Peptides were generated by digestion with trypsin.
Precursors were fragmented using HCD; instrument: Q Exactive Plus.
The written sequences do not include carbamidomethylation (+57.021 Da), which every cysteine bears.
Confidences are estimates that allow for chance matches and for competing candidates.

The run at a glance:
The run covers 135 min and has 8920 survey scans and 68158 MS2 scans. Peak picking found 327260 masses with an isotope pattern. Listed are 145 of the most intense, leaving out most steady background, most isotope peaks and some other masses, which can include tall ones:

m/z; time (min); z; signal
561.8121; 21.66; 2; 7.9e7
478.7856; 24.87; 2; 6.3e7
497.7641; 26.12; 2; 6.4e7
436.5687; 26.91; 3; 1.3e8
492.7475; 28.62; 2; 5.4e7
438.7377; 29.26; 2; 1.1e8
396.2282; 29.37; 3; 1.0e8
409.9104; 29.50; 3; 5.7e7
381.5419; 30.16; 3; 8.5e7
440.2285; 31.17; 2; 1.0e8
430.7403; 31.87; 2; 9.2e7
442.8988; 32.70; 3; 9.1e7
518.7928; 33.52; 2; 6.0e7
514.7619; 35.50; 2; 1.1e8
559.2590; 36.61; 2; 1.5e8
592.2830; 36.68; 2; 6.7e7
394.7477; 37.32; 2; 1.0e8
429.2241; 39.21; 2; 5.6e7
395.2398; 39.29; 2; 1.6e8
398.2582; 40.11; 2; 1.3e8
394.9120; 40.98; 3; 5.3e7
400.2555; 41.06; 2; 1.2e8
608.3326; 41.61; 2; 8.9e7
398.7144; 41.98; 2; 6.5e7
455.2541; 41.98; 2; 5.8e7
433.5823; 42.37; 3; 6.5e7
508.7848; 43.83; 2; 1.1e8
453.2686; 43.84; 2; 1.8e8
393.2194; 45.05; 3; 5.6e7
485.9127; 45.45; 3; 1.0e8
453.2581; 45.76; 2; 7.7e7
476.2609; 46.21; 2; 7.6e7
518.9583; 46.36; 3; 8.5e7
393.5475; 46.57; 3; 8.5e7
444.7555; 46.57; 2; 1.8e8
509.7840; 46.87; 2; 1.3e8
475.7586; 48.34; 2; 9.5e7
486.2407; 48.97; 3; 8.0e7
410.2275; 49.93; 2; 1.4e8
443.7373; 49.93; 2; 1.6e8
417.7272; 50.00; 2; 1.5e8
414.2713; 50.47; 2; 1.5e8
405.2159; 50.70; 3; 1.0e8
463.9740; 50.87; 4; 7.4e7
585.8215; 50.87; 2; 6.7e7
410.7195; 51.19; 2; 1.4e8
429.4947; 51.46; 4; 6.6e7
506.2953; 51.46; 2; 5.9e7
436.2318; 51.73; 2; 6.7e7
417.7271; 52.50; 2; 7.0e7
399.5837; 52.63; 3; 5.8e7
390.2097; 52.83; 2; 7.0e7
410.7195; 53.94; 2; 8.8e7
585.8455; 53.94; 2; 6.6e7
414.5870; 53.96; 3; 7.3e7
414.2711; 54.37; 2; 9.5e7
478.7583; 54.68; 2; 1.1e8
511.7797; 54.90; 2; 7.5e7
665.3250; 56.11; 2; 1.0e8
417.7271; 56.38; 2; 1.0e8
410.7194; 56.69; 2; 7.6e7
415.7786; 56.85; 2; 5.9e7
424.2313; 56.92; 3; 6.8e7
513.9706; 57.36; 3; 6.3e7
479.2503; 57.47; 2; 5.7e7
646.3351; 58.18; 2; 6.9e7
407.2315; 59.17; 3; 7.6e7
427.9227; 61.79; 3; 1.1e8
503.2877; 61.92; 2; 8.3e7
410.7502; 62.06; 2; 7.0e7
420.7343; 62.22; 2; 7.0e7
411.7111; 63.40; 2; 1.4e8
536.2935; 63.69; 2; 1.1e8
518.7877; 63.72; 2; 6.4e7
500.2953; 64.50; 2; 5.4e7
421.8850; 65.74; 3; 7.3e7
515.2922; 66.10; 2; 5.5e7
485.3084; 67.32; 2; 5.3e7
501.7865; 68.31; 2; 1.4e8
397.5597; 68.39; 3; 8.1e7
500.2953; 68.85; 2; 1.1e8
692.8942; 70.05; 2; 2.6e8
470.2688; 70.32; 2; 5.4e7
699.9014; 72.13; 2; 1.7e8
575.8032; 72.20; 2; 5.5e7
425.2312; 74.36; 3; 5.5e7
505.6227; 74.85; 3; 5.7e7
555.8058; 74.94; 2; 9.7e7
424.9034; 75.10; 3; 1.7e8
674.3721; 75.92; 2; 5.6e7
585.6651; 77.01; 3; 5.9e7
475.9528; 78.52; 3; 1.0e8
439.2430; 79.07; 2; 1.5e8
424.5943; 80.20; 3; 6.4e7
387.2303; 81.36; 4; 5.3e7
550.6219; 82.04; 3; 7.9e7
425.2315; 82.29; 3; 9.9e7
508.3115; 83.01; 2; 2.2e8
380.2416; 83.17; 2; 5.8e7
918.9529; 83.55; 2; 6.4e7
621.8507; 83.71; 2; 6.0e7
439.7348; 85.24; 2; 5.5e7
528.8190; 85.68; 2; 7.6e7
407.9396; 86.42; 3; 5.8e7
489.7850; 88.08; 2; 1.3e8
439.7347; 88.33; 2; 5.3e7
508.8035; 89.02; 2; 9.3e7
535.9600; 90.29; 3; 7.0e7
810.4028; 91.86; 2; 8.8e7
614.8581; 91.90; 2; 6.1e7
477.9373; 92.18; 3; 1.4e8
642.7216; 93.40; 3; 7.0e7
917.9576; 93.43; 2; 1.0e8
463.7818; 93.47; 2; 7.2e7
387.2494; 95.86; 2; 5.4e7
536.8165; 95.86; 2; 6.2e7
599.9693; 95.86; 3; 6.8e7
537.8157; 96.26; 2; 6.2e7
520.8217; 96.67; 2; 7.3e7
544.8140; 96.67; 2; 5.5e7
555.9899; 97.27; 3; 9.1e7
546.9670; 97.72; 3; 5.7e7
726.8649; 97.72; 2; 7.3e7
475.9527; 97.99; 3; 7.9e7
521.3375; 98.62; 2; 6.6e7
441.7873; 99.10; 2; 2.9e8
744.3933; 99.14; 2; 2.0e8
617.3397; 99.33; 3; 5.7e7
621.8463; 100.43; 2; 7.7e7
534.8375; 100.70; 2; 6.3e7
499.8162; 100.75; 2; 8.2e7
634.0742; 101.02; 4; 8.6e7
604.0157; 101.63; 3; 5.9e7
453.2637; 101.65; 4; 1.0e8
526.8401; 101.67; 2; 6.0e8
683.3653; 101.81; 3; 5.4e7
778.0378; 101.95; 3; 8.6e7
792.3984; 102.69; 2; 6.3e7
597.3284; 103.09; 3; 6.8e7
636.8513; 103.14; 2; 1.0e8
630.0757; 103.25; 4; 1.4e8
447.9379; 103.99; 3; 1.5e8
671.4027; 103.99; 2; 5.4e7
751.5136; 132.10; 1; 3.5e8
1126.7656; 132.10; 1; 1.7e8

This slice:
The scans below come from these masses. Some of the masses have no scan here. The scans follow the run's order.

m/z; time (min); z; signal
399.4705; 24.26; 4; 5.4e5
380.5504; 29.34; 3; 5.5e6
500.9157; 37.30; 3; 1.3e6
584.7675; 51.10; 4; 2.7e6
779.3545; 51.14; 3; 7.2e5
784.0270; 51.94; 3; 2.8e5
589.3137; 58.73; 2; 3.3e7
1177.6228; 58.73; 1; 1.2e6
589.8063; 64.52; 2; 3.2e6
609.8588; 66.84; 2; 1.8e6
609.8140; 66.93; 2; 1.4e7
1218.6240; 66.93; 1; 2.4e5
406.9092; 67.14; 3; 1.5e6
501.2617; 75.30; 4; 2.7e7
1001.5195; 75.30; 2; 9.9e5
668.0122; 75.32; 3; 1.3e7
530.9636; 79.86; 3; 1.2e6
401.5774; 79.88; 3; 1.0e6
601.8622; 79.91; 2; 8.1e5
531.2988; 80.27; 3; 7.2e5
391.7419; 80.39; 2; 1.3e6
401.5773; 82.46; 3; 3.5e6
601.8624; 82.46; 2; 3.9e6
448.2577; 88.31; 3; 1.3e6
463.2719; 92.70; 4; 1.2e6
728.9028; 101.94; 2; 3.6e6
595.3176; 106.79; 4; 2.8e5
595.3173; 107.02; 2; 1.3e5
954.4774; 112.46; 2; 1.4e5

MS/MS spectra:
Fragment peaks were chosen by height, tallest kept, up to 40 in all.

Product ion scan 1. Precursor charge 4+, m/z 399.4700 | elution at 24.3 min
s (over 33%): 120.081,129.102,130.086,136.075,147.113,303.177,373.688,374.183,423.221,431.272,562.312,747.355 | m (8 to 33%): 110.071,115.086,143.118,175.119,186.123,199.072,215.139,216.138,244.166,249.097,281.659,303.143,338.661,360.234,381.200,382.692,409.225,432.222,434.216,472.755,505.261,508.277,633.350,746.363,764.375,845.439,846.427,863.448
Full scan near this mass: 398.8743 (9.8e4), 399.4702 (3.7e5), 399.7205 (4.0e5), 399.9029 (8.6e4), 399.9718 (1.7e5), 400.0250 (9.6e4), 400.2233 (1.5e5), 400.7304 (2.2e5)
Marked peaks: 147.11 [y1 +K], 360.23 [y3 +GR], 431.27 [y4 +A], 216.14 [y4^2+], 562.31 [y5 +M], 281.66 [y5^2+], 633.35 [y6 +A], 764.38 [b7], 382.69 [b7^2+], 863.45 [b8 +V], 432.22 [b8^2+], 129.10 [y1-H2O], 130.09 [y1-NH3], 249.10 [b2-NH3], 303.14 [b5-NH3^2+], 338.66 [b6-NH3^2+], 746.36 [b7-H2O], 747.36 [b7-NH3], 373.69 [b7-H2O^2+], 374.18 [b7-NH3^2+], 845.44 [b8-H2O], 846.43 [b8-NH3], 423.22 [b8-H2O^2+], 472.76 [b9-H2O^2+], 508.28 [b10-H2O^2+], 110.07 [immonium H]
Ranking:
- QHAREAAVVAMAGRK (99%)

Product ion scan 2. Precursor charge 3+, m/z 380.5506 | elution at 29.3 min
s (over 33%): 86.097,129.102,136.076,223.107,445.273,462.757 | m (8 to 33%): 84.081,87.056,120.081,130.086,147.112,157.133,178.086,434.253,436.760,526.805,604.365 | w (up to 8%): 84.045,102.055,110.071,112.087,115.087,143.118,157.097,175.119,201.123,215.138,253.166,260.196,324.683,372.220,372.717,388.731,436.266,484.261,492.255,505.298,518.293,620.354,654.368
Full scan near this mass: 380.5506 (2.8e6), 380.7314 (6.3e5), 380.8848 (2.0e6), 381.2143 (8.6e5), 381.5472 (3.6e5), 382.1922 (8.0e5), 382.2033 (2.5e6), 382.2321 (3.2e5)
Marked peaks: 147.11 [y1 +K], 434.25 [y3 +MR], 620.35 [y5 +SV], 388.73 [y6^2+ +R], 445.27 [y7^2+ +L], 526.81 [y8^2+ +Y], 129.10 [y1-H2O], 130.09 [y1-NH3], 436.27 [y7-H2O^2+], 436.76 [y7-NH3^2+], 518.29 [y8-NH3^2+], 223.11 [a2], 84.08 [immonium K-NH3], 86.10 [immonium L/I], 112.09 [immonium R-NH3], 136.08 [immonium Y]
Ranking:
- SYLRSVMRK (98%)

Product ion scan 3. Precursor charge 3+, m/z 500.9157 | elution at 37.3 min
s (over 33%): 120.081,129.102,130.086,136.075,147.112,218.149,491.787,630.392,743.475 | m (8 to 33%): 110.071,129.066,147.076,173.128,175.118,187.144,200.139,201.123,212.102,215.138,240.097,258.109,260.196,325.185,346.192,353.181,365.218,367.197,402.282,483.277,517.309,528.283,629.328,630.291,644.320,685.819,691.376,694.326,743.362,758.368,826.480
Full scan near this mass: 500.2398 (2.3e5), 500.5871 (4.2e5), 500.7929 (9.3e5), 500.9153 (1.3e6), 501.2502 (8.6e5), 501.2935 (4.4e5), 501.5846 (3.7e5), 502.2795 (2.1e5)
Marked peaks: 147.11 [y1 +K], 218.15 [y2 +A], 365.22 [y3 +F], 528.28 [y4 +Y], 629.33 [y5 +T], 758.37 [y6 +E], 694.33 [y11^2+], 215.14 [b2 +LT], 743.36 [b6], 129.10 [y1-H2O], 130.09 [y1-NH3], 200.14 [y2-H2O], 201.12 [y2-NH3], 685.82 [y11-NH3^2+], 187.14 [a2], 240.10 [QE-H2O internal], 258.11 [QE internal], 120.08 [immonium F], 136.08 [immonium Y]
Ranking:
- LTRQEN(+0.98)ETYFAK (60%)
- LTRQ(+0.98)ENETYFAK (35%)
The site of the modification is ambiguous.

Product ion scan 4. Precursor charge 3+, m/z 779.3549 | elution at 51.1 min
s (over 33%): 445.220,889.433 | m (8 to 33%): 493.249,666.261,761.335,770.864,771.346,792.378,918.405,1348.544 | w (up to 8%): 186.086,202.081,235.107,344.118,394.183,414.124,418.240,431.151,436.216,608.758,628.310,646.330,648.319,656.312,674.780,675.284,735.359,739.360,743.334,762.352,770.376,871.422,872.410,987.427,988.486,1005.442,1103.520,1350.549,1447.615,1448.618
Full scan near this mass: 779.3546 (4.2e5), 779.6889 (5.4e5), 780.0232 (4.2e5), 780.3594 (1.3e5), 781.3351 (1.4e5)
Marked peaks: 418.24 [y3 +RDK], 648.32 [y5 +TE], 735.36 [y6 +S], 792.38 [y7 +G], 889.43 [y8 +P], 445.22 [y8^2+], 988.49 [y9 +V], 1103.52 [y10 +D], 186.09 [b2 +GQ], 394.18 [b4 +AH], 493.25 [b5 +V], 656.31 [b6 +Y], 771.35 [b7 +D], 918.41 [b8 +F], 1005.44 [b9 +S], 1348.54 [b12 +NND], 674.78 [b12^2+], 1447.62 [b13 +V], 871.42 [y8-H2O], 872.41 [y8-NH3], 436.22 [y8-H2O^2+], 987.43 [b9-H2O], 608.76 [b11-NH3^2+], 666.26 [b12-NH3^2+], 202.08 [SN internal], 235.11 [FS internal], 344.12 [NND internal], 431.15 [SNND internal], 675.28 [b12^2+ isotope], 1448.62 [b13 isotope]
Ranking:
- GQAHVYDFSNNDVPGSTERDK (99%)

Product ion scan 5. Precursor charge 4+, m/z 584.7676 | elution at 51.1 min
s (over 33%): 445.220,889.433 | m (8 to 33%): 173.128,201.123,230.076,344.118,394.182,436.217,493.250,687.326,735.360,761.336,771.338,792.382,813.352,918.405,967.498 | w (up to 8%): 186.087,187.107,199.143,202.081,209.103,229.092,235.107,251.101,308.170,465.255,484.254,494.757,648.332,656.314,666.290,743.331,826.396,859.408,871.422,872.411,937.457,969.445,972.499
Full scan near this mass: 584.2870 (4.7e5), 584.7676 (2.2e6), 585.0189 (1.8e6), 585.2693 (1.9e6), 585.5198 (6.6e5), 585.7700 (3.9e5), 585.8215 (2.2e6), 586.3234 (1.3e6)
Same neutral mass as scan 4, in a different charge state and at about the same time. Recurring here: scan 4's b6, b7, b8, y5, y6, y7, y8 and y8^2+.
Marked peaks: 648.33 [y5], 735.36 [y6 +S], 792.38 [y7 +G], 889.43 [y8 +P], 445.22 [y8^2+], 494.76 [y9^2+ +V], 186.09 [b2 +GQ], 394.18 [b4 +AH], 493.25 [b5 +V], 656.31 [b6 +Y], 771.34 [b7 +D], 918.41 [b8 +F], 871.42 [y8-H2O], 872.41 [y8-NH3], 436.22 [y8-H2O^2+], 465.26 [a5], 202.08 [SN internal], 209.10 [AH internal], 229.09 [NN internal], 230.08 [ND internal], 235.11 [FS internal], 308.17 [AHV internal], 344.12 [NND internal]
Ranking:
- GQAHVYDFSNNDVPGSTERDK (99%)

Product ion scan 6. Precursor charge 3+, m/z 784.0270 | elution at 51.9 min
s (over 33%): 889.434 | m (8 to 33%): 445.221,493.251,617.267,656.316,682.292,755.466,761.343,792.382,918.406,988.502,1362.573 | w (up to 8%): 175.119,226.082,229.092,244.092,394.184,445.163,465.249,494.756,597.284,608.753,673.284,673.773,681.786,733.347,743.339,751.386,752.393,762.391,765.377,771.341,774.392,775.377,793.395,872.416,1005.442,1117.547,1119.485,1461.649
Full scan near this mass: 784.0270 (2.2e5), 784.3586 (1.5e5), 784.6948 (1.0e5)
Marked peaks: no assignments
Ranking: none found

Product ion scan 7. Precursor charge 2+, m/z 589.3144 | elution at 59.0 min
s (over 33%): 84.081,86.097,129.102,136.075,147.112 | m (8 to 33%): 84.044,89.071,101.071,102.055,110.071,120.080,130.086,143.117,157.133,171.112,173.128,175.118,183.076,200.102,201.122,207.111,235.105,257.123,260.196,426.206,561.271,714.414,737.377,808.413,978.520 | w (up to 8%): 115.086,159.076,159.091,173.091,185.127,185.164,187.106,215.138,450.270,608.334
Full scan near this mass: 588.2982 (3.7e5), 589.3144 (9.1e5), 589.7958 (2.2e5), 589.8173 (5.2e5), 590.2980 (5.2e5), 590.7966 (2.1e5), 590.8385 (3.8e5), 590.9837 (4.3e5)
Marked peaks: 147.11 [y1 +K], 450.27 [y4 +GFV], 608.33 [y6 +SA], 737.38 [y7 +E], 808.41 [y8 +A], 978.52 [y10 +GL], 200.10 [b2 +AQ], 257.12 [b3 +G], 129.10 [y1-H2O], 130.09 [y1-NH3], 183.08 [b2-NH3], 143.12 [GL-CO internal], 157.13 [LA-CO internal], 159.08 [SA internal], 171.11 [GL internal], 185.13 [LA internal], 84.04 [immonium E-H2O], 84.08 [immonium K-NH3], 86.10 [immonium L/I], 101.07 [immonium Q], 102.06 [immonium E], 120.08 [immonium F]
Ranking:
- AQGLAESAGFVK (99%)

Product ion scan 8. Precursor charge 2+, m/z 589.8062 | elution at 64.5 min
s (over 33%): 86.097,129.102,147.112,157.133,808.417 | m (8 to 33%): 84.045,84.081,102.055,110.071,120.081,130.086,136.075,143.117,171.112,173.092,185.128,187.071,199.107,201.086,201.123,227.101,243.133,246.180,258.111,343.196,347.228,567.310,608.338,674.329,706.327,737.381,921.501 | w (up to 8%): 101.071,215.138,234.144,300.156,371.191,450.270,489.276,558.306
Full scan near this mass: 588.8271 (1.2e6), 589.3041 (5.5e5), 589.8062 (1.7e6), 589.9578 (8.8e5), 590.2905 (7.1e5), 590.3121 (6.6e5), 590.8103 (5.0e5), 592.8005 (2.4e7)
Relative to scan 7, the neutral mass is about 0.98 Da heavier. The peaks in common include that scan's y1, y4, y6, y7 and y8. Shifted by that mass: that scan's b2 to 201.09, b3 to 258.11.
Marked peaks: 147.11 [y1 +K], 246.18 [y2 +V], 450.27 [y4 +GF], 608.34 [y6 +SA], 737.38 [y7 +E], 808.42 [y8 +A], 921.50 [y9 +L], 201.09 [b2 +AQ(+0.98)], 258.11 [b3 +G], 371.19 [b4 +L], 129.10 [y1-H2O], 130.09 [y1-NH3], 173.09 [a2], 343.20 [a4], 143.12 [GL-CO internal], 157.13 [LA-CO internal], 171.11 [GL internal], 185.13 [LA internal], 187.07 [Q(+0.98)G internal], 300.16 [Q(+0.98)GL internal], 84.05 [immonium E-H2O], 84.08 [immonium K-NH3], 86.10 [immonium L/I], 102.06 [immonium E], 120.08 [immonium F]
Ranking:
- AQ(+0.98)GLAESAGFVK (99%)

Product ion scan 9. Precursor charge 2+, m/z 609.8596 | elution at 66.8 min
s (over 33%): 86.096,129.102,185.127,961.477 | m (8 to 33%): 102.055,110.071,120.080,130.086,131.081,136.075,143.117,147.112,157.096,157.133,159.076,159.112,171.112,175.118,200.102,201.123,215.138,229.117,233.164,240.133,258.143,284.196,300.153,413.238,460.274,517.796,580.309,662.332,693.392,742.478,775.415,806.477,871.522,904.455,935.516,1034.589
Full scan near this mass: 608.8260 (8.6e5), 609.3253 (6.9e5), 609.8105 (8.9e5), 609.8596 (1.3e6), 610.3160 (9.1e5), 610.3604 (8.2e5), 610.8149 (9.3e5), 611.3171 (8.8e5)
Marked peaks: 147.11 [y1 +K], 580.31 [y5], 693.39 [y6 +L], 806.48 [y7 +L], 935.52 [y8 +E], 1034.59 [y9 +V], 517.80 [y9^2+], 185.13 [b2 +LA], 284.20 [b3 +V], 413.24 [b4 +E], 129.10 [y1-H2O], 130.09 [y1-NH3], 742.48 [y7-CH4SO], 871.52 [y8-CH4SO], 157.13 [a2], 143.12 [AV-CO internal], 171.11 [AV internal], 201.12 [VE-CO internal], 229.12 [VE internal], 300.15 [AVE internal], 86.10 [immonium L/I], 102.06 [immonium E]
Ranking:
- LAVELLAM(+15.99)SKK (50%)
- IAVELLAM(+15.99)SKK (50%)
Mass alone cannot separate the I and L versions.
Likely interfering peptide: ASVGEISDALEK, charge 2, m/z 609.81; its peaks: 159.08 [b2], 258.14 [b3], 460.27 [y4], 662.33 [y6], 775.42 [y7], 904.46 [y8], 961.48 [y9]

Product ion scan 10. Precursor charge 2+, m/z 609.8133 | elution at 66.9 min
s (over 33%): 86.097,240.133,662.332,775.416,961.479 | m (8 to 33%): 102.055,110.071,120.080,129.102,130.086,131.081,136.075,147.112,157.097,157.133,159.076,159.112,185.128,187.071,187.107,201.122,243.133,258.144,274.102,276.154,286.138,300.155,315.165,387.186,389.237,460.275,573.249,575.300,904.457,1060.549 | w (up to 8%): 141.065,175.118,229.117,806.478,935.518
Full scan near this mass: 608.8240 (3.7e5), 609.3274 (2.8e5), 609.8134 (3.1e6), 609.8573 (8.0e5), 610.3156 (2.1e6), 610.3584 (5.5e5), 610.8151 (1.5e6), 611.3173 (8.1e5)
Marked peaks: 147.11 [y1 +K], 276.15 [y2 +E], 389.24 [y3 +L], 460.28 [y4 +A], 575.30 [y5 +D], 662.33 [y6 +S], 775.42 [y7 +I], 904.46 [y8 +E], 961.48 [y9 +G], 1060.55 [y10 +V], 159.08 [b2 +AS], 258.14 [b3 +V], 315.17 [b4 +G], 129.10 [y1-H2O], 130.09 [y1-NH3], 141.07 [b2-H2O], 240.13 [b3-H2O], 131.08 [a2], 157.10 [VG internal], 157.13 [AL-CO internal], 159.11 [SV-CO internal], 185.13 [AL internal], 187.07 [GE internal], 187.11 [SV internal], 201.12 [IS internal], 243.13 [EI internal], 274.10 [SDA internal], 286.14 [VGE internal], 300.16 [GEI internal], 387.19 [GEIS internal], 86.10 [immonium L/I], 102.06 [immonium E]
Ranking:
- ASVGEISDALEK (99%)

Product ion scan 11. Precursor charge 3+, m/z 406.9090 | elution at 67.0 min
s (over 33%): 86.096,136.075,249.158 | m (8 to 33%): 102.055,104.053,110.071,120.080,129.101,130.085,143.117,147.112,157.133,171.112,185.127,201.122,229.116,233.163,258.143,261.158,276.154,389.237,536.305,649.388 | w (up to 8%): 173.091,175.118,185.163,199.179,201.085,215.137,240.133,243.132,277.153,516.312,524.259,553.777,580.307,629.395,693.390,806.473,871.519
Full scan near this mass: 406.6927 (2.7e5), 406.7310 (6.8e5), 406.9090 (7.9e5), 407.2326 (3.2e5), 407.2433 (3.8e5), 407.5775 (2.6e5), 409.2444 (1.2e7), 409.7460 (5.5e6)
Marked peaks: 147.11 [y1 +K], 580.31 [y5], 693.39 [y6 +L], 806.47 [y7 +L], 185.13 [b2 +LA], 129.10 [y1-H2O], 130.09 [y1-NH3], 516.31 [y5-CH4SO], 629.40 [y6-CH4SO], 871.52 [y8-CH4SO], 157.13 [a2], 86.10 [immonium L/I], 102.06 [immonium E], 104.05 [immonium M]
Ranking:
- LAVELLAM(+15.99)SKK (50%)
- IAVELLAM(+15.99)SKK (50%)
Mass alone cannot separate the I and L versions.

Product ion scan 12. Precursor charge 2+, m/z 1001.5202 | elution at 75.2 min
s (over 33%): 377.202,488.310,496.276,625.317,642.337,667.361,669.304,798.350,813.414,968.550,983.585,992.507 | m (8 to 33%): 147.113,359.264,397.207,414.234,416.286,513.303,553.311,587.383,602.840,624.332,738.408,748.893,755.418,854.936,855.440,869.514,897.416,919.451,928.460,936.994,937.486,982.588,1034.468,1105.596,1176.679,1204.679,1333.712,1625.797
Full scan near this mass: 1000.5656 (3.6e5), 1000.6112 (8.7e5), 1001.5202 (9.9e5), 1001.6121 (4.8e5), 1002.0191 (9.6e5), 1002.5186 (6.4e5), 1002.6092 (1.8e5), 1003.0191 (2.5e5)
Marked peaks: 147.11 [y1 +K], 377.20 [y3 +TE], 669.30 [y5 +YE], 798.35 [y6 +E], 897.42 [y7 +V], 1034.47 [y8 +H], 937.49 [y16^2+], 968.55 [b9], 1105.60 [b10 +H], 553.31 [b10^2+], 1204.68 [b11 +V], 602.84 [b11^2+], 1333.71 [b12 +E], 667.36 [b12^2+], 748.89 [b13^2+ +Y], 1625.80 [b14 +E], 813.41 [b14^2+], 928.46 [b16^2+ +TE], 854.94 [b15-H2O^2+], 855.44 [b15-NH3^2+], 919.45 [b16-H2O^2+], 1176.68 [a11], 992.51 [precursor-H2O^2+]
Ranking:
- QRGITIN(+0.98)IAHVEYETEK (50%)
- Q(+0.98)RGITINIAHVEYETEK (40%)
The site of the modification is ambiguous.

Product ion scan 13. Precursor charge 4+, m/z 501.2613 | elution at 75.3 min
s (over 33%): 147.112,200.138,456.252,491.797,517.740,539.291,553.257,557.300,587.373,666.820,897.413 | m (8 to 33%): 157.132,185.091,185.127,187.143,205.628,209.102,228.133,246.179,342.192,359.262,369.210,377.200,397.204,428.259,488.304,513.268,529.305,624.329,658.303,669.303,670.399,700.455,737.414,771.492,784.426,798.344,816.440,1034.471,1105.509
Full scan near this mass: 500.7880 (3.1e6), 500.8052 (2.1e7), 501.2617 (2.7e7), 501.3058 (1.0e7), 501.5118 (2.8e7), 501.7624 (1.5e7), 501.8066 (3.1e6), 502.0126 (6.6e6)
Marked peaks: 147.11 [y1 +K], 377.20 [y3 +TE], 669.30 [y5 +YE], 798.34 [y6 +E], 897.41 [y7 +V], 1034.47 [y8 +H], 517.74 [y8^2+], 1105.51 [y9 +A], 553.26 [y9^2+], 666.82 [y11^2+ +NI], 456.25 [b4], 557.30 [b5 +T], 784.43 [b7 +IN], 369.21 [b10^3+ +IAH], 658.30 [y11-NH3^2+], 539.29 [b5-H2O], 428.26 [a4], 529.31 [a5], 157.13 [IA-CO internal], 185.13 [IA internal], 200.14 [IN-CO internal], 209.10 [AH internal], 228.13 [IN internal]
Ranking:
- Q(+0.98)RGITINIAHVEYETEK (90%)

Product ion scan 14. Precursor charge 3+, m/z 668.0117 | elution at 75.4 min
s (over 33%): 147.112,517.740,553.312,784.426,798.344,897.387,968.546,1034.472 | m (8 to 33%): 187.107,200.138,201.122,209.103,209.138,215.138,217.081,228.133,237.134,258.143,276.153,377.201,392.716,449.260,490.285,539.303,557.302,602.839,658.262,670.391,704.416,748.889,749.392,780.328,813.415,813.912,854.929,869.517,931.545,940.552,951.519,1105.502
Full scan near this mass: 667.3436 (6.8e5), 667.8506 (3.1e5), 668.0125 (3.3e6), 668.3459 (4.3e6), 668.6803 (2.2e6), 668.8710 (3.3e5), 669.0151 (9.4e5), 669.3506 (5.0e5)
The same neutral mass as scan 13, at another charge and at about the same time. The peaks in common include scan 13's b5, b7, y1, y3, y6, y8, y8^2+ and y9.
Marked peaks: 147.11 [y1 +K], 276.15 [y2 +E], 377.20 [y3 +T], 798.34 [y6 +EYE], 1034.47 [y8 +HV], 517.74 [y8^2+], 1105.50 [y9 +A], 557.30 [b5], 670.39 [b6 +I], 784.43 [b7 +N], 392.72 [b7^2+], 449.26 [b8^2+ +I], 968.55 [b9 +A], 553.31 [b10^2+ +H], 602.84 [b11^2+ +V], 748.89 [b13^2+ +EY], 813.42 [b14^2+ +E], 258.14 [y2-H2O], 780.33 [y6-H2O], 951.52 [b9-NH3], 854.93 [b15-H2O^2+], 940.55 [a9], 200.14 [IN-CO internal], 209.10 [AH internal], 209.14 [HV-CO internal], 215.14 [IT internal], 228.13 [IN internal], 237.13 [HV internal], 749.39 [b13^2+ isotope], 813.91 [b14^2+ isotope]
Ranking:
- Q(+0.98)RGITINIAHVEYETEK (80%)
- QRGITIN(+0.98)IAHVEYETEK (5%)
The site of the modification is ambiguous.

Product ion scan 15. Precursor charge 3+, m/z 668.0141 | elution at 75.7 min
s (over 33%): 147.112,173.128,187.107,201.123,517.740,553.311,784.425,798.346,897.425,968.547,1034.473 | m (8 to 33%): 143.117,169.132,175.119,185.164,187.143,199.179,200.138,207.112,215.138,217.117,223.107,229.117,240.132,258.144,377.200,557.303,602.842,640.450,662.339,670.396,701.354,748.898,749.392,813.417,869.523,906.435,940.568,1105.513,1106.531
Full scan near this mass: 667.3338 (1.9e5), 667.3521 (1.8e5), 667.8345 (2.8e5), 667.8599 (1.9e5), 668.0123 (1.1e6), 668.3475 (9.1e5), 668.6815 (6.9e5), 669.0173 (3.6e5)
Same neutral mass as scan 13, in a different charge state and at about the same time. Recurring here: that scan's b7, y1, y3, y6, y7, y8, y8^2+ and y9.
Marked peaks: 147.11 [y1 +K], 377.20 [y3 +TE], 798.35 [y6 +EYE], 897.43 [y7 +V], 1034.47 [y8 +H], 517.74 [y8^2+], 1105.51 [y9 +A], 557.30 [b5], 670.40 [b6 +I], 784.43 [b7 +N], 968.55 [b9 +IA], 553.31 [b10^2+ +H], 602.84 [b11^2+ +V], 748.90 [b13^2+ +EY], 813.42 [b14^2+ +E], 258.14 [y2-H2O], 662.34 [precursor-NH3^3+], 187.14 [IT-CO internal], 201.12 [VE-CO internal], 215.14 [IT internal], 229.12 [VE internal]
Ranking:
- Q(+0.98)RGITINIAHVEYETEK (80%)
- QRGITIN(+0.98)IAHVEYETEK (5%)
The site of the modification is ambiguous.

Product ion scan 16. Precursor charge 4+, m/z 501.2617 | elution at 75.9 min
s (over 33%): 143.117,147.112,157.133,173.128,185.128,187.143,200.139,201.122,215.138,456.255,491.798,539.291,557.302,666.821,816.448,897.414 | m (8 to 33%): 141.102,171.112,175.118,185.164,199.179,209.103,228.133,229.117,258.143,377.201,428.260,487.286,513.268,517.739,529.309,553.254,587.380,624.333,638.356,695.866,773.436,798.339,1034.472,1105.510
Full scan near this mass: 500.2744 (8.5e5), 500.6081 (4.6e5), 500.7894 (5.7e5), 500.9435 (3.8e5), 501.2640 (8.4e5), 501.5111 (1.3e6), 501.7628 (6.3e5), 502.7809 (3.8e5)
The same precursor as scan 13. The peaks in common include scan 13's y3, y6, y7, y8, y8^2+, y9, y9^2+ and y11^2+.
Marked peaks: 147.11 [y1 +K], 377.20 [y3 +TE], 798.34 [y6 +EYE], 897.41 [y7 +V], 1034.47 [y8 +H], 517.74 [y8^2+], 1105.51 [y9 +A], 553.25 [y9^2+], 666.82 [y11^2+ +NI], 456.26 [b4], 557.30 [b5 +T], 258.14 [y2-H2O], 539.29 [b5-H2O], 428.26 [a4], 529.31 [a5]
Ranking:
- Q(+0.98)RGITINIAHVEYETEK (85%)
- QR(+0.98)GITINIAHVEYETEK (5%)
The site of the modification is ambiguous.

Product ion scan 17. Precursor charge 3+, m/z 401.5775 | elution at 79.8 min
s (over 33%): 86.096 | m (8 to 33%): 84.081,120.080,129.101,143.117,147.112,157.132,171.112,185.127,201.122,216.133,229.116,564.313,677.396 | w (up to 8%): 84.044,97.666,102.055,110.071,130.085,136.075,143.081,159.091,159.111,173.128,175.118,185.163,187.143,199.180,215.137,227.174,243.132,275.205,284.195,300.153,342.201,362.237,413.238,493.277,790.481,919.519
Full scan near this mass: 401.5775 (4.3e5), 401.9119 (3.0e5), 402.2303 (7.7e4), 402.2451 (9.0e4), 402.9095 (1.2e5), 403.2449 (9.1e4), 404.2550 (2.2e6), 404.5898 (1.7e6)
Marked peaks: 147.11 [y1 +K], 275.21 [y2 +K], 362.24 [y3 +S], 493.28 [y4 +M], 564.31 [y5 +A], 677.40 [y6 +L], 790.48 [y7 +L], 919.52 [y8 +E], 185.13 [b2 +LA], 284.20 [b3 +V], 413.24 [b4 +E], 129.10 [y1-H2O], 130.09 [y1-NH3], 157.13 [a2], 143.12 [AV-CO internal], 171.11 [AV internal], 199.18 [LL-CO internal], 201.12 [VE-CO internal], 215.14 [EL-CO internal], 216.13 [SK internal], 227.17 [LL internal], 229.12 [VE internal], 243.13 [EL internal], 300.15 [AVE internal], 342.20 [VEL internal], 84.04 [immonium E-H2O], 84.08 [immonium K-NH3], 86.10 [immonium L/I], 102.06 [immonium E]
Ranking:
- LAVELLAMSKK (50%)
- IAVELLAMSKK (50%)
Mass alone cannot separate the I and L versions.

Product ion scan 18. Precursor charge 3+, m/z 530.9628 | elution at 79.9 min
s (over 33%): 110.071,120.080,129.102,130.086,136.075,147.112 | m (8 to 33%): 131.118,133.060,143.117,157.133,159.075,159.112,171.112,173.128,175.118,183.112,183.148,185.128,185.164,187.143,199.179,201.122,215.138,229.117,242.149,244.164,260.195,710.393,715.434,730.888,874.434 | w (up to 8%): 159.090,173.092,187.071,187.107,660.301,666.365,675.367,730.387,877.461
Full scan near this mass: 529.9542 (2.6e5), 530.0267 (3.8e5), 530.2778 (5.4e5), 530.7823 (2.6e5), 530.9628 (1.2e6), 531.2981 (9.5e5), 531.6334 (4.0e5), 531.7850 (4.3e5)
Marked peaks: 147.11 [y1 +K], 260.20 [y2 +L], 187.14 [y3^2+ +L], 715.43 [y6 +QVD], 675.37 [y11^2+], 242.15 [b2 +IQ], 129.10 [y1-H2O], 130.09 [y1-NH3], 666.37 [y11-H2O^2+], 730.39 [y12-H2O^2+], 730.89 [y12-NH3^2+], 136.08 [immonium Y]
Ranking:
- IQEVDYKQVDLLK (90%)

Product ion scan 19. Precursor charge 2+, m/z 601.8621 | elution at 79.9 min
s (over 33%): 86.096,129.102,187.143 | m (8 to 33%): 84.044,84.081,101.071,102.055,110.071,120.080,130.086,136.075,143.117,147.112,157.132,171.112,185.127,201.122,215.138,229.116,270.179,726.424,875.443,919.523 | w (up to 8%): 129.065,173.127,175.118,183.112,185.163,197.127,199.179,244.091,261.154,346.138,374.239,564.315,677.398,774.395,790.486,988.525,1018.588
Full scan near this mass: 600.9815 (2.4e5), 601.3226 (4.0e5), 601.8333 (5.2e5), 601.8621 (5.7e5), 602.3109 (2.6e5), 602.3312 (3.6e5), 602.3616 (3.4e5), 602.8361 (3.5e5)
Marked peaks: 147.11 [y1 +K], 564.32 [y5], 677.40 [y6 +L], 790.49 [y7 +L], 919.52 [y8 +E], 1018.59 [y9 +V], 185.13 [b2 +LA], 129.10 [y1-H2O], 130.09 [y1-NH3], 157.13 [a2], 84.04 [immonium E-H2O], 84.08 [immonium K-NH3], 86.10 [immonium L/I], 102.06 [immonium E]
Ranking:
- LAVELLAMSKK (50%)
- IAVELLAMSKK (50%)
Mass alone cannot separate the I and L versions.

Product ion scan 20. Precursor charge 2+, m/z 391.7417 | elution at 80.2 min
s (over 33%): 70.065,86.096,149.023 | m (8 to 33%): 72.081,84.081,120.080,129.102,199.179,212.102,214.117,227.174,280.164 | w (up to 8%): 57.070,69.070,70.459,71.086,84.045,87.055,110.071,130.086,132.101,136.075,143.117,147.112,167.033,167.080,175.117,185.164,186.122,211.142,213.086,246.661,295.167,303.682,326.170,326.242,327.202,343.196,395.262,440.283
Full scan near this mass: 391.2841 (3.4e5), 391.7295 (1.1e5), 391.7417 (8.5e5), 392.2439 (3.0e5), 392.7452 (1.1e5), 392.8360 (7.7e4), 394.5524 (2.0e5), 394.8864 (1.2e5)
Marked peaks: no assignments
Ranking: no peptide assigned

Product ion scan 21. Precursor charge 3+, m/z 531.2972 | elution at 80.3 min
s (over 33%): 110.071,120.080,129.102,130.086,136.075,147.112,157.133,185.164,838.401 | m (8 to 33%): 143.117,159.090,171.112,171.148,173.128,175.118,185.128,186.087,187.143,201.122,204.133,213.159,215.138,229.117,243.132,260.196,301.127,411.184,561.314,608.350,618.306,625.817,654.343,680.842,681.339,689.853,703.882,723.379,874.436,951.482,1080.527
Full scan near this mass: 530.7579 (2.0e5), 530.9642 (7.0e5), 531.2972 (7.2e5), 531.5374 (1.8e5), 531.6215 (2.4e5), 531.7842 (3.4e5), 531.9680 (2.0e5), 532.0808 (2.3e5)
Marked peaks: 147.11 [y1 +K], 260.20 [y2 +L], 187.14 [y3^2+ +L], 561.31 [y9^2+], 129.10 [y1-H2O], 130.09 [y1-NH3], 136.08 [immonium Y]
Ranking:
- IQEVDYKQVDLLK via the M+1 peak (65%)

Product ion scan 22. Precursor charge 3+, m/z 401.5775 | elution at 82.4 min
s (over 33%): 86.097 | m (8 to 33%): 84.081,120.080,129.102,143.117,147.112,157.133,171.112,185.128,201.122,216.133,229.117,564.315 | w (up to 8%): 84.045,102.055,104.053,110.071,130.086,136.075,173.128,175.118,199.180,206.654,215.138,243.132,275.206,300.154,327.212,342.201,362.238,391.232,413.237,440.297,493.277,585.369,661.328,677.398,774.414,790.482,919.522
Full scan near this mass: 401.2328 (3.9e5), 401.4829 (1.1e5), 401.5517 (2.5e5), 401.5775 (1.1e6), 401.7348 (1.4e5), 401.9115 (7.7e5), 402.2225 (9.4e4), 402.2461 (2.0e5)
Marked peaks: 147.11 [y1 +K], 275.21 [y2 +K], 362.24 [y3 +S], 493.28 [y4 +M], 564.32 [y5 +A], 677.40 [y6 +L], 790.48 [y7 +L], 919.52 [y8 +E], 185.13 [b2 +LA], 413.24 [b4 +VE], 129.10 [y1-H2O], 130.09 [y1-NH3], 157.13 [a2], 143.12 [AV-CO internal], 171.11 [AV internal], 201.12 [VE-CO internal], 215.14 [EL-CO internal], 216.13 [SK internal], 229.12 [VE internal], 243.13 [EL internal], 300.15 [AVE internal], 342.20 [VEL internal], 84.05 [immonium E-H2O], 84.08 [immonium K-NH3], 86.10 [immonium L/I], 102.06 [immonium E], 104.05 [immonium M]
Ranking:
- LAVELLAMSKK (50%)
- IAVELLAMSKK (50%)
Mass alone cannot separate the I and L versions.

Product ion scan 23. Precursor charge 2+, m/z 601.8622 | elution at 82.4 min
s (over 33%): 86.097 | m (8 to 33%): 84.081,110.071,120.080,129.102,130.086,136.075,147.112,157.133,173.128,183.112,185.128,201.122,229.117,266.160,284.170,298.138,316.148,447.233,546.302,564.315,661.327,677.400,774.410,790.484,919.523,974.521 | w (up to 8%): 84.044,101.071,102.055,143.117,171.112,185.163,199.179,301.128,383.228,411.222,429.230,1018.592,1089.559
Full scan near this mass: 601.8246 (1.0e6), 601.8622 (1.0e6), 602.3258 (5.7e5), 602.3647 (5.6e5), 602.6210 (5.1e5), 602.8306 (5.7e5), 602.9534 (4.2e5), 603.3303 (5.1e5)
Marked peaks: 147.11 [y1 +K], 564.32 [y5], 677.40 [y6 +L], 790.48 [y7 +L], 919.52 [y8 +E], 1018.59 [y9 +V], 185.13 [b2 +LA], 129.10 [y1-H2O], 130.09 [y1-NH3], 546.30 [y5-H2O], 157.13 [a2], 84.04 [immonium E-H2O], 84.08 [immonium K-NH3], 86.10 [immonium L/I], 102.06 [immonium E]
Ranking:
- LAVELLAMSKK (50%)
- IAVELLAMSKK (50%)
Mass alone cannot separate the I and L versions.

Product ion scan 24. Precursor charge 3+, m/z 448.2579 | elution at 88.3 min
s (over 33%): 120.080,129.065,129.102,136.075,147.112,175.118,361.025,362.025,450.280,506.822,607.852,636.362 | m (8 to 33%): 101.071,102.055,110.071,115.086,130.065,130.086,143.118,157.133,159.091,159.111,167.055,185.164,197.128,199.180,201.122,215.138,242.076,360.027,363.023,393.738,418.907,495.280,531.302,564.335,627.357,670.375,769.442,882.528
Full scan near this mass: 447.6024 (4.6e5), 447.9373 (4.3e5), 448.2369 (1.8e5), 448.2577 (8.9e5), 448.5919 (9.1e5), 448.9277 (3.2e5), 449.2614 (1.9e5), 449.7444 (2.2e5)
Marked peaks: 175.12 [y1 +R], 531.30 [y4 +AWV], 393.74 [y6^2+ +VR], 450.28 [y7^2+ +L], 506.82 [y8^2+ +L], 564.34 [y9^2+ +D], 607.85 [y10^2+ +S], 636.36 [y11^2+ +G], 129.07 [b2 +AG], 670.38 [y5-NH3], 769.44 [y6-NH3], 882.53 [y7-NH3], 627.36 [y11-H2O^2+], 101.07 [a2], 159.09 [immonium W]
Ranking:
- AGSDLLVRAWVR (99%)

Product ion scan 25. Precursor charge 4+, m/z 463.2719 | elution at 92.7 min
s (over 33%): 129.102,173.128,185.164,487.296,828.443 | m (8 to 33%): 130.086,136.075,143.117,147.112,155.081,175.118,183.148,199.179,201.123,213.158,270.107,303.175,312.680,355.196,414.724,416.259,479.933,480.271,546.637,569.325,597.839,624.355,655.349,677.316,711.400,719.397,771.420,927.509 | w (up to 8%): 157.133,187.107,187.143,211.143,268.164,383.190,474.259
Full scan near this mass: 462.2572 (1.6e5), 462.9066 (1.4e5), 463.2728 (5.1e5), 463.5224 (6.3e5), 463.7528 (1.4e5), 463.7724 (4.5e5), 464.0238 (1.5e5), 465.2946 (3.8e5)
Marked peaks: 175.12 [y1 +R], 303.18 [y3 +GA], 416.26 [y4 +I], 487.30 [y5 +A], 624.36 [y6 +H], 312.68 [y6^2+], 771.42 [y7 +F], 828.44 [y8 +G], 414.72 [y8^2+], 927.51 [y9 +V], 569.33 [y11^2+ +PI], 597.84 [y12^2+ +G], 655.35 [y13^2+ +D], 719.40 [y14^2+ +K], 479.93 [y14^3+], 546.64 [y16^3+ +SL], 213.16 [b2 +LV], 185.16 [a2], 155.08 [GP internal], 173.13 [SL-CO internal], 183.15 [PI-CO internal], 187.11 [VS internal], 201.12 [SL internal], 211.14 [PI internal], 268.16 [GPI internal], 270.11 [DGP internal], 383.19 [DGPI internal], 480.27 [y14^3+ isotope]
Ranking:
- LVSLKDGPIVGFHAIGAR (99%)

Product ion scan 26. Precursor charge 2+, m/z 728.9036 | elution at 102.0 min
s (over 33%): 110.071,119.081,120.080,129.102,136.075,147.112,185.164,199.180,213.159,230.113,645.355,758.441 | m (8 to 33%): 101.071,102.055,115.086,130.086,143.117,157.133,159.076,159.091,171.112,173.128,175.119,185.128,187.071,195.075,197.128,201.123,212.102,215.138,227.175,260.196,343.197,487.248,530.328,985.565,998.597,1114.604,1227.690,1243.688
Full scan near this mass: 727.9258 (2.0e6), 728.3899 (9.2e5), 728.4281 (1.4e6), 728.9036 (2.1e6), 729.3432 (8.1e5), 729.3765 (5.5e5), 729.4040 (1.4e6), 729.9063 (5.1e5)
Marked peaks: 147.11 [y1 +K], 260.20 [y2 +L], 530.33 [y5 +AAQ], 645.36 [y6 +D], 758.44 [y7 +I], 985.57 [y9 +NL], 1114.60 [y10 +E], 1227.69 [y11 +L], 230.11 [b2 +TQ], 343.20 [b3 +L], 129.10 [y1-H2O], 130.09 [y1-NH3], 212.10 [b2-H2O], 101.07 [immonium Q], 102.06 [immonium E]
Ranking:
- TQLENLIDAAQLK (99%)

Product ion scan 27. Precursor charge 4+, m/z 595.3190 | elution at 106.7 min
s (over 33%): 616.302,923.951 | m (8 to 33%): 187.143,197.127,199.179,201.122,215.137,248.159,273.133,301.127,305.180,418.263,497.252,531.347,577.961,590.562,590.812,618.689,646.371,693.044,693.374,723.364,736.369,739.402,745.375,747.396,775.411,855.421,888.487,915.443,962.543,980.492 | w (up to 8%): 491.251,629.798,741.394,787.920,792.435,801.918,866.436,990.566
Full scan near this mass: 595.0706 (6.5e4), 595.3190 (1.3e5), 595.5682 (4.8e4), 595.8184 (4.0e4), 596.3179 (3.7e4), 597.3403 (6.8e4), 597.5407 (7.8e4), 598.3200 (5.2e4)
Marked peaks: 248.16 [y2 +TK], 305.18 [y3 +G], 418.26 [y4 +L], 531.35 [y5 +I], 646.37 [y6 +D], 775.41 [y7 +E], 693.04 [y18^3+], 747.40 [y19^3+ +Y], 301.13 [b2 +HY], 745.38 [b12^2+], 497.25 [b12^3+], 801.92 [b13^2+ +I], 866.44 [b14^2+ +E], 577.96 [b14^3+], 923.95 [b15^2+ +D], 616.30 [b15^3+], 980.49 [b16^2+ +I], 201.12 [y4-NH3^2+], 629.80 [b10-NH3^2+], 736.37 [b12-H2O^2+], 915.44 [b15-NH3^2+], 273.13 [a2], 590.56 [precursor-H2O^4+], 590.81 [precursor-NH3^4+], 187.14 [TI-CO internal], 197.13 [TI-H2O internal], 215.14 [TI internal], 693.37 [y18^3+ isotope]
Ranking:
- HYLERGDRFTITIEDILGTK via the M+1 peak (90%)

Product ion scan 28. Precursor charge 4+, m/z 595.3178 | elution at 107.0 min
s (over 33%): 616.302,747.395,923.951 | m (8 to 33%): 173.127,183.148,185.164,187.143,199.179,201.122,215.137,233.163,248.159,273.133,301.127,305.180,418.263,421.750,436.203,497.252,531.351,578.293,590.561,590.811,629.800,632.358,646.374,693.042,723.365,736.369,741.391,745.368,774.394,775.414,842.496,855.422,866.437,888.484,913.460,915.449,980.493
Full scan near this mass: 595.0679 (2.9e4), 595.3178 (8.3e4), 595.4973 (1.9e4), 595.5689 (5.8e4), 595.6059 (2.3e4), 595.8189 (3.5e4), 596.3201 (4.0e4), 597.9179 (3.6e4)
Marked peaks: 248.16 [y2 +TK], 305.18 [y3 +G], 418.26 [y4 +L], 531.35 [y5 +I], 646.37 [y6 +D], 775.41 [y7 +E], 693.04 [y18^3+], 747.40 [y19^3+ +Y], 301.13 [b2 +HY], 436.20 [b7^2+], 745.37 [b12^2+], 497.25 [b12^3+], 866.44 [b14^2+ +IE], 923.95 [b15^2+ +D], 616.30 [b15^3+], 980.49 [b16^2+ +I], 201.12 [y4-NH3^2+], 629.80 [b10-NH3^2+], 736.37 [b12-H2O^2+], 273.13 [a2], 590.56 [precursor-H2O^4+], 590.81 [precursor-NH3^4+], 187.14 [TI-CO internal], 215.14 [TI internal]
Ranking:
- HYLERGDRFTITIEDILGTK via the M+1 peak (99%)

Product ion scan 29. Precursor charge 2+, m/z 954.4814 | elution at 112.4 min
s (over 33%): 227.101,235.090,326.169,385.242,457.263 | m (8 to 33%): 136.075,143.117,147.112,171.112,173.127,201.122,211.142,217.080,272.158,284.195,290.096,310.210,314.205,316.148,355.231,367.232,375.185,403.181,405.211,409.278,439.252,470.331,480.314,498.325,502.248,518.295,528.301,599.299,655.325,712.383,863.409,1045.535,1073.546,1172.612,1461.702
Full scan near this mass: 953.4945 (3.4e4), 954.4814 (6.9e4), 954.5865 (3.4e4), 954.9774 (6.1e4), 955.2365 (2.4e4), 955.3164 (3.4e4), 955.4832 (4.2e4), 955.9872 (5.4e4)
Marked peaks: 235.09 [y2 +TD], 1045.54 [y10], 171.11 [b2 +GI], 284.20 [b3 +L], 355.23 [b4 +A], 518.30 [b5 +Y], 863.41 [b8 +SEE], 1073.55 [b10 +PL], 1172.61 [b11 +V], 1461.70 [b14 +SSD], 217.08 [y2-H2O], 316.15 [y3-H2O], 143.12 [a2], 290.10 [SSD internal], 310.21 [PLV internal], 314.21 [IVT internal], 403.18 [SSDI internal], 439.25 [EPLV internal], 599.30 [PLVSSD internal], 136.08 [immonium Y]
Ranking:
- GILAYSEEPLVSSDIVTD (99%)

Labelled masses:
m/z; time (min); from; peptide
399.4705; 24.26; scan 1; QHAREAAVVAMAGRK
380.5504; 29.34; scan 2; SYLRSVMRK
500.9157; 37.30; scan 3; LTRQEN(+0.98)ETYFAK (site uncertain)
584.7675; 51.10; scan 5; GQAHVYDFSNNDVPGSTERDK
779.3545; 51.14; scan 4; GQAHVYDFSNNDVPGSTERDK
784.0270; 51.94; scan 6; unassigned
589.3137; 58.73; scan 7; AQGLAESAGFVK
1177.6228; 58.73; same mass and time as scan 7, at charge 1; AQGLAESAGFVK
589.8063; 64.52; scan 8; AQ(+0.98)GLAESAGFVK
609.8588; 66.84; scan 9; LAVELLAM(+15.99)SKK (I or L uncertain)
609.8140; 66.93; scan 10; ASVGEISDALEK
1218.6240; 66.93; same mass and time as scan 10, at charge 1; ASVGEISDALEK
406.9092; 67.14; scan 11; LAVELLAM(+15.99)SKK (I or L uncertain)
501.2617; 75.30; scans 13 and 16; Q(+0.98)RGITINIAHVEYETEK
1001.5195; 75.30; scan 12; QRGITIN(+0.98)IAHVEYETEK (site uncertain)
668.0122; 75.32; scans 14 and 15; Q(+0.98)RGITINIAHVEYETEK (site uncertain)
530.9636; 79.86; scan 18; IQEVDYKQVDLLK
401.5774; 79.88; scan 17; LAVELLAMSKK (I or L uncertain)
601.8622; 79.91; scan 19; LAVELLAMSKK (I or L uncertain)
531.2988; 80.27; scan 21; IQEVDYKQVDLLK via the M+1 peak (uncertain)
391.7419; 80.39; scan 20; unassigned
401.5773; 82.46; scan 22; LAVELLAMSKK (I or L uncertain)
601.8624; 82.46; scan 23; LAVELLAMSKK (I or L uncertain)
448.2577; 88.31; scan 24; AGSDLLVRAWVR
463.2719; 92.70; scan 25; LVSLKDGPIVGFHAIGAR
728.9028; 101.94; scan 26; TQLENLIDAAQLK
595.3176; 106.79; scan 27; HYLERGDRFTITIEDILGTK via the M+1 peak
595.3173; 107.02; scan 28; HYLERGDRFTITIEDILGTK via the M+1 peak
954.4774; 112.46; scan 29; GILAYSEEPLVSSDIVTD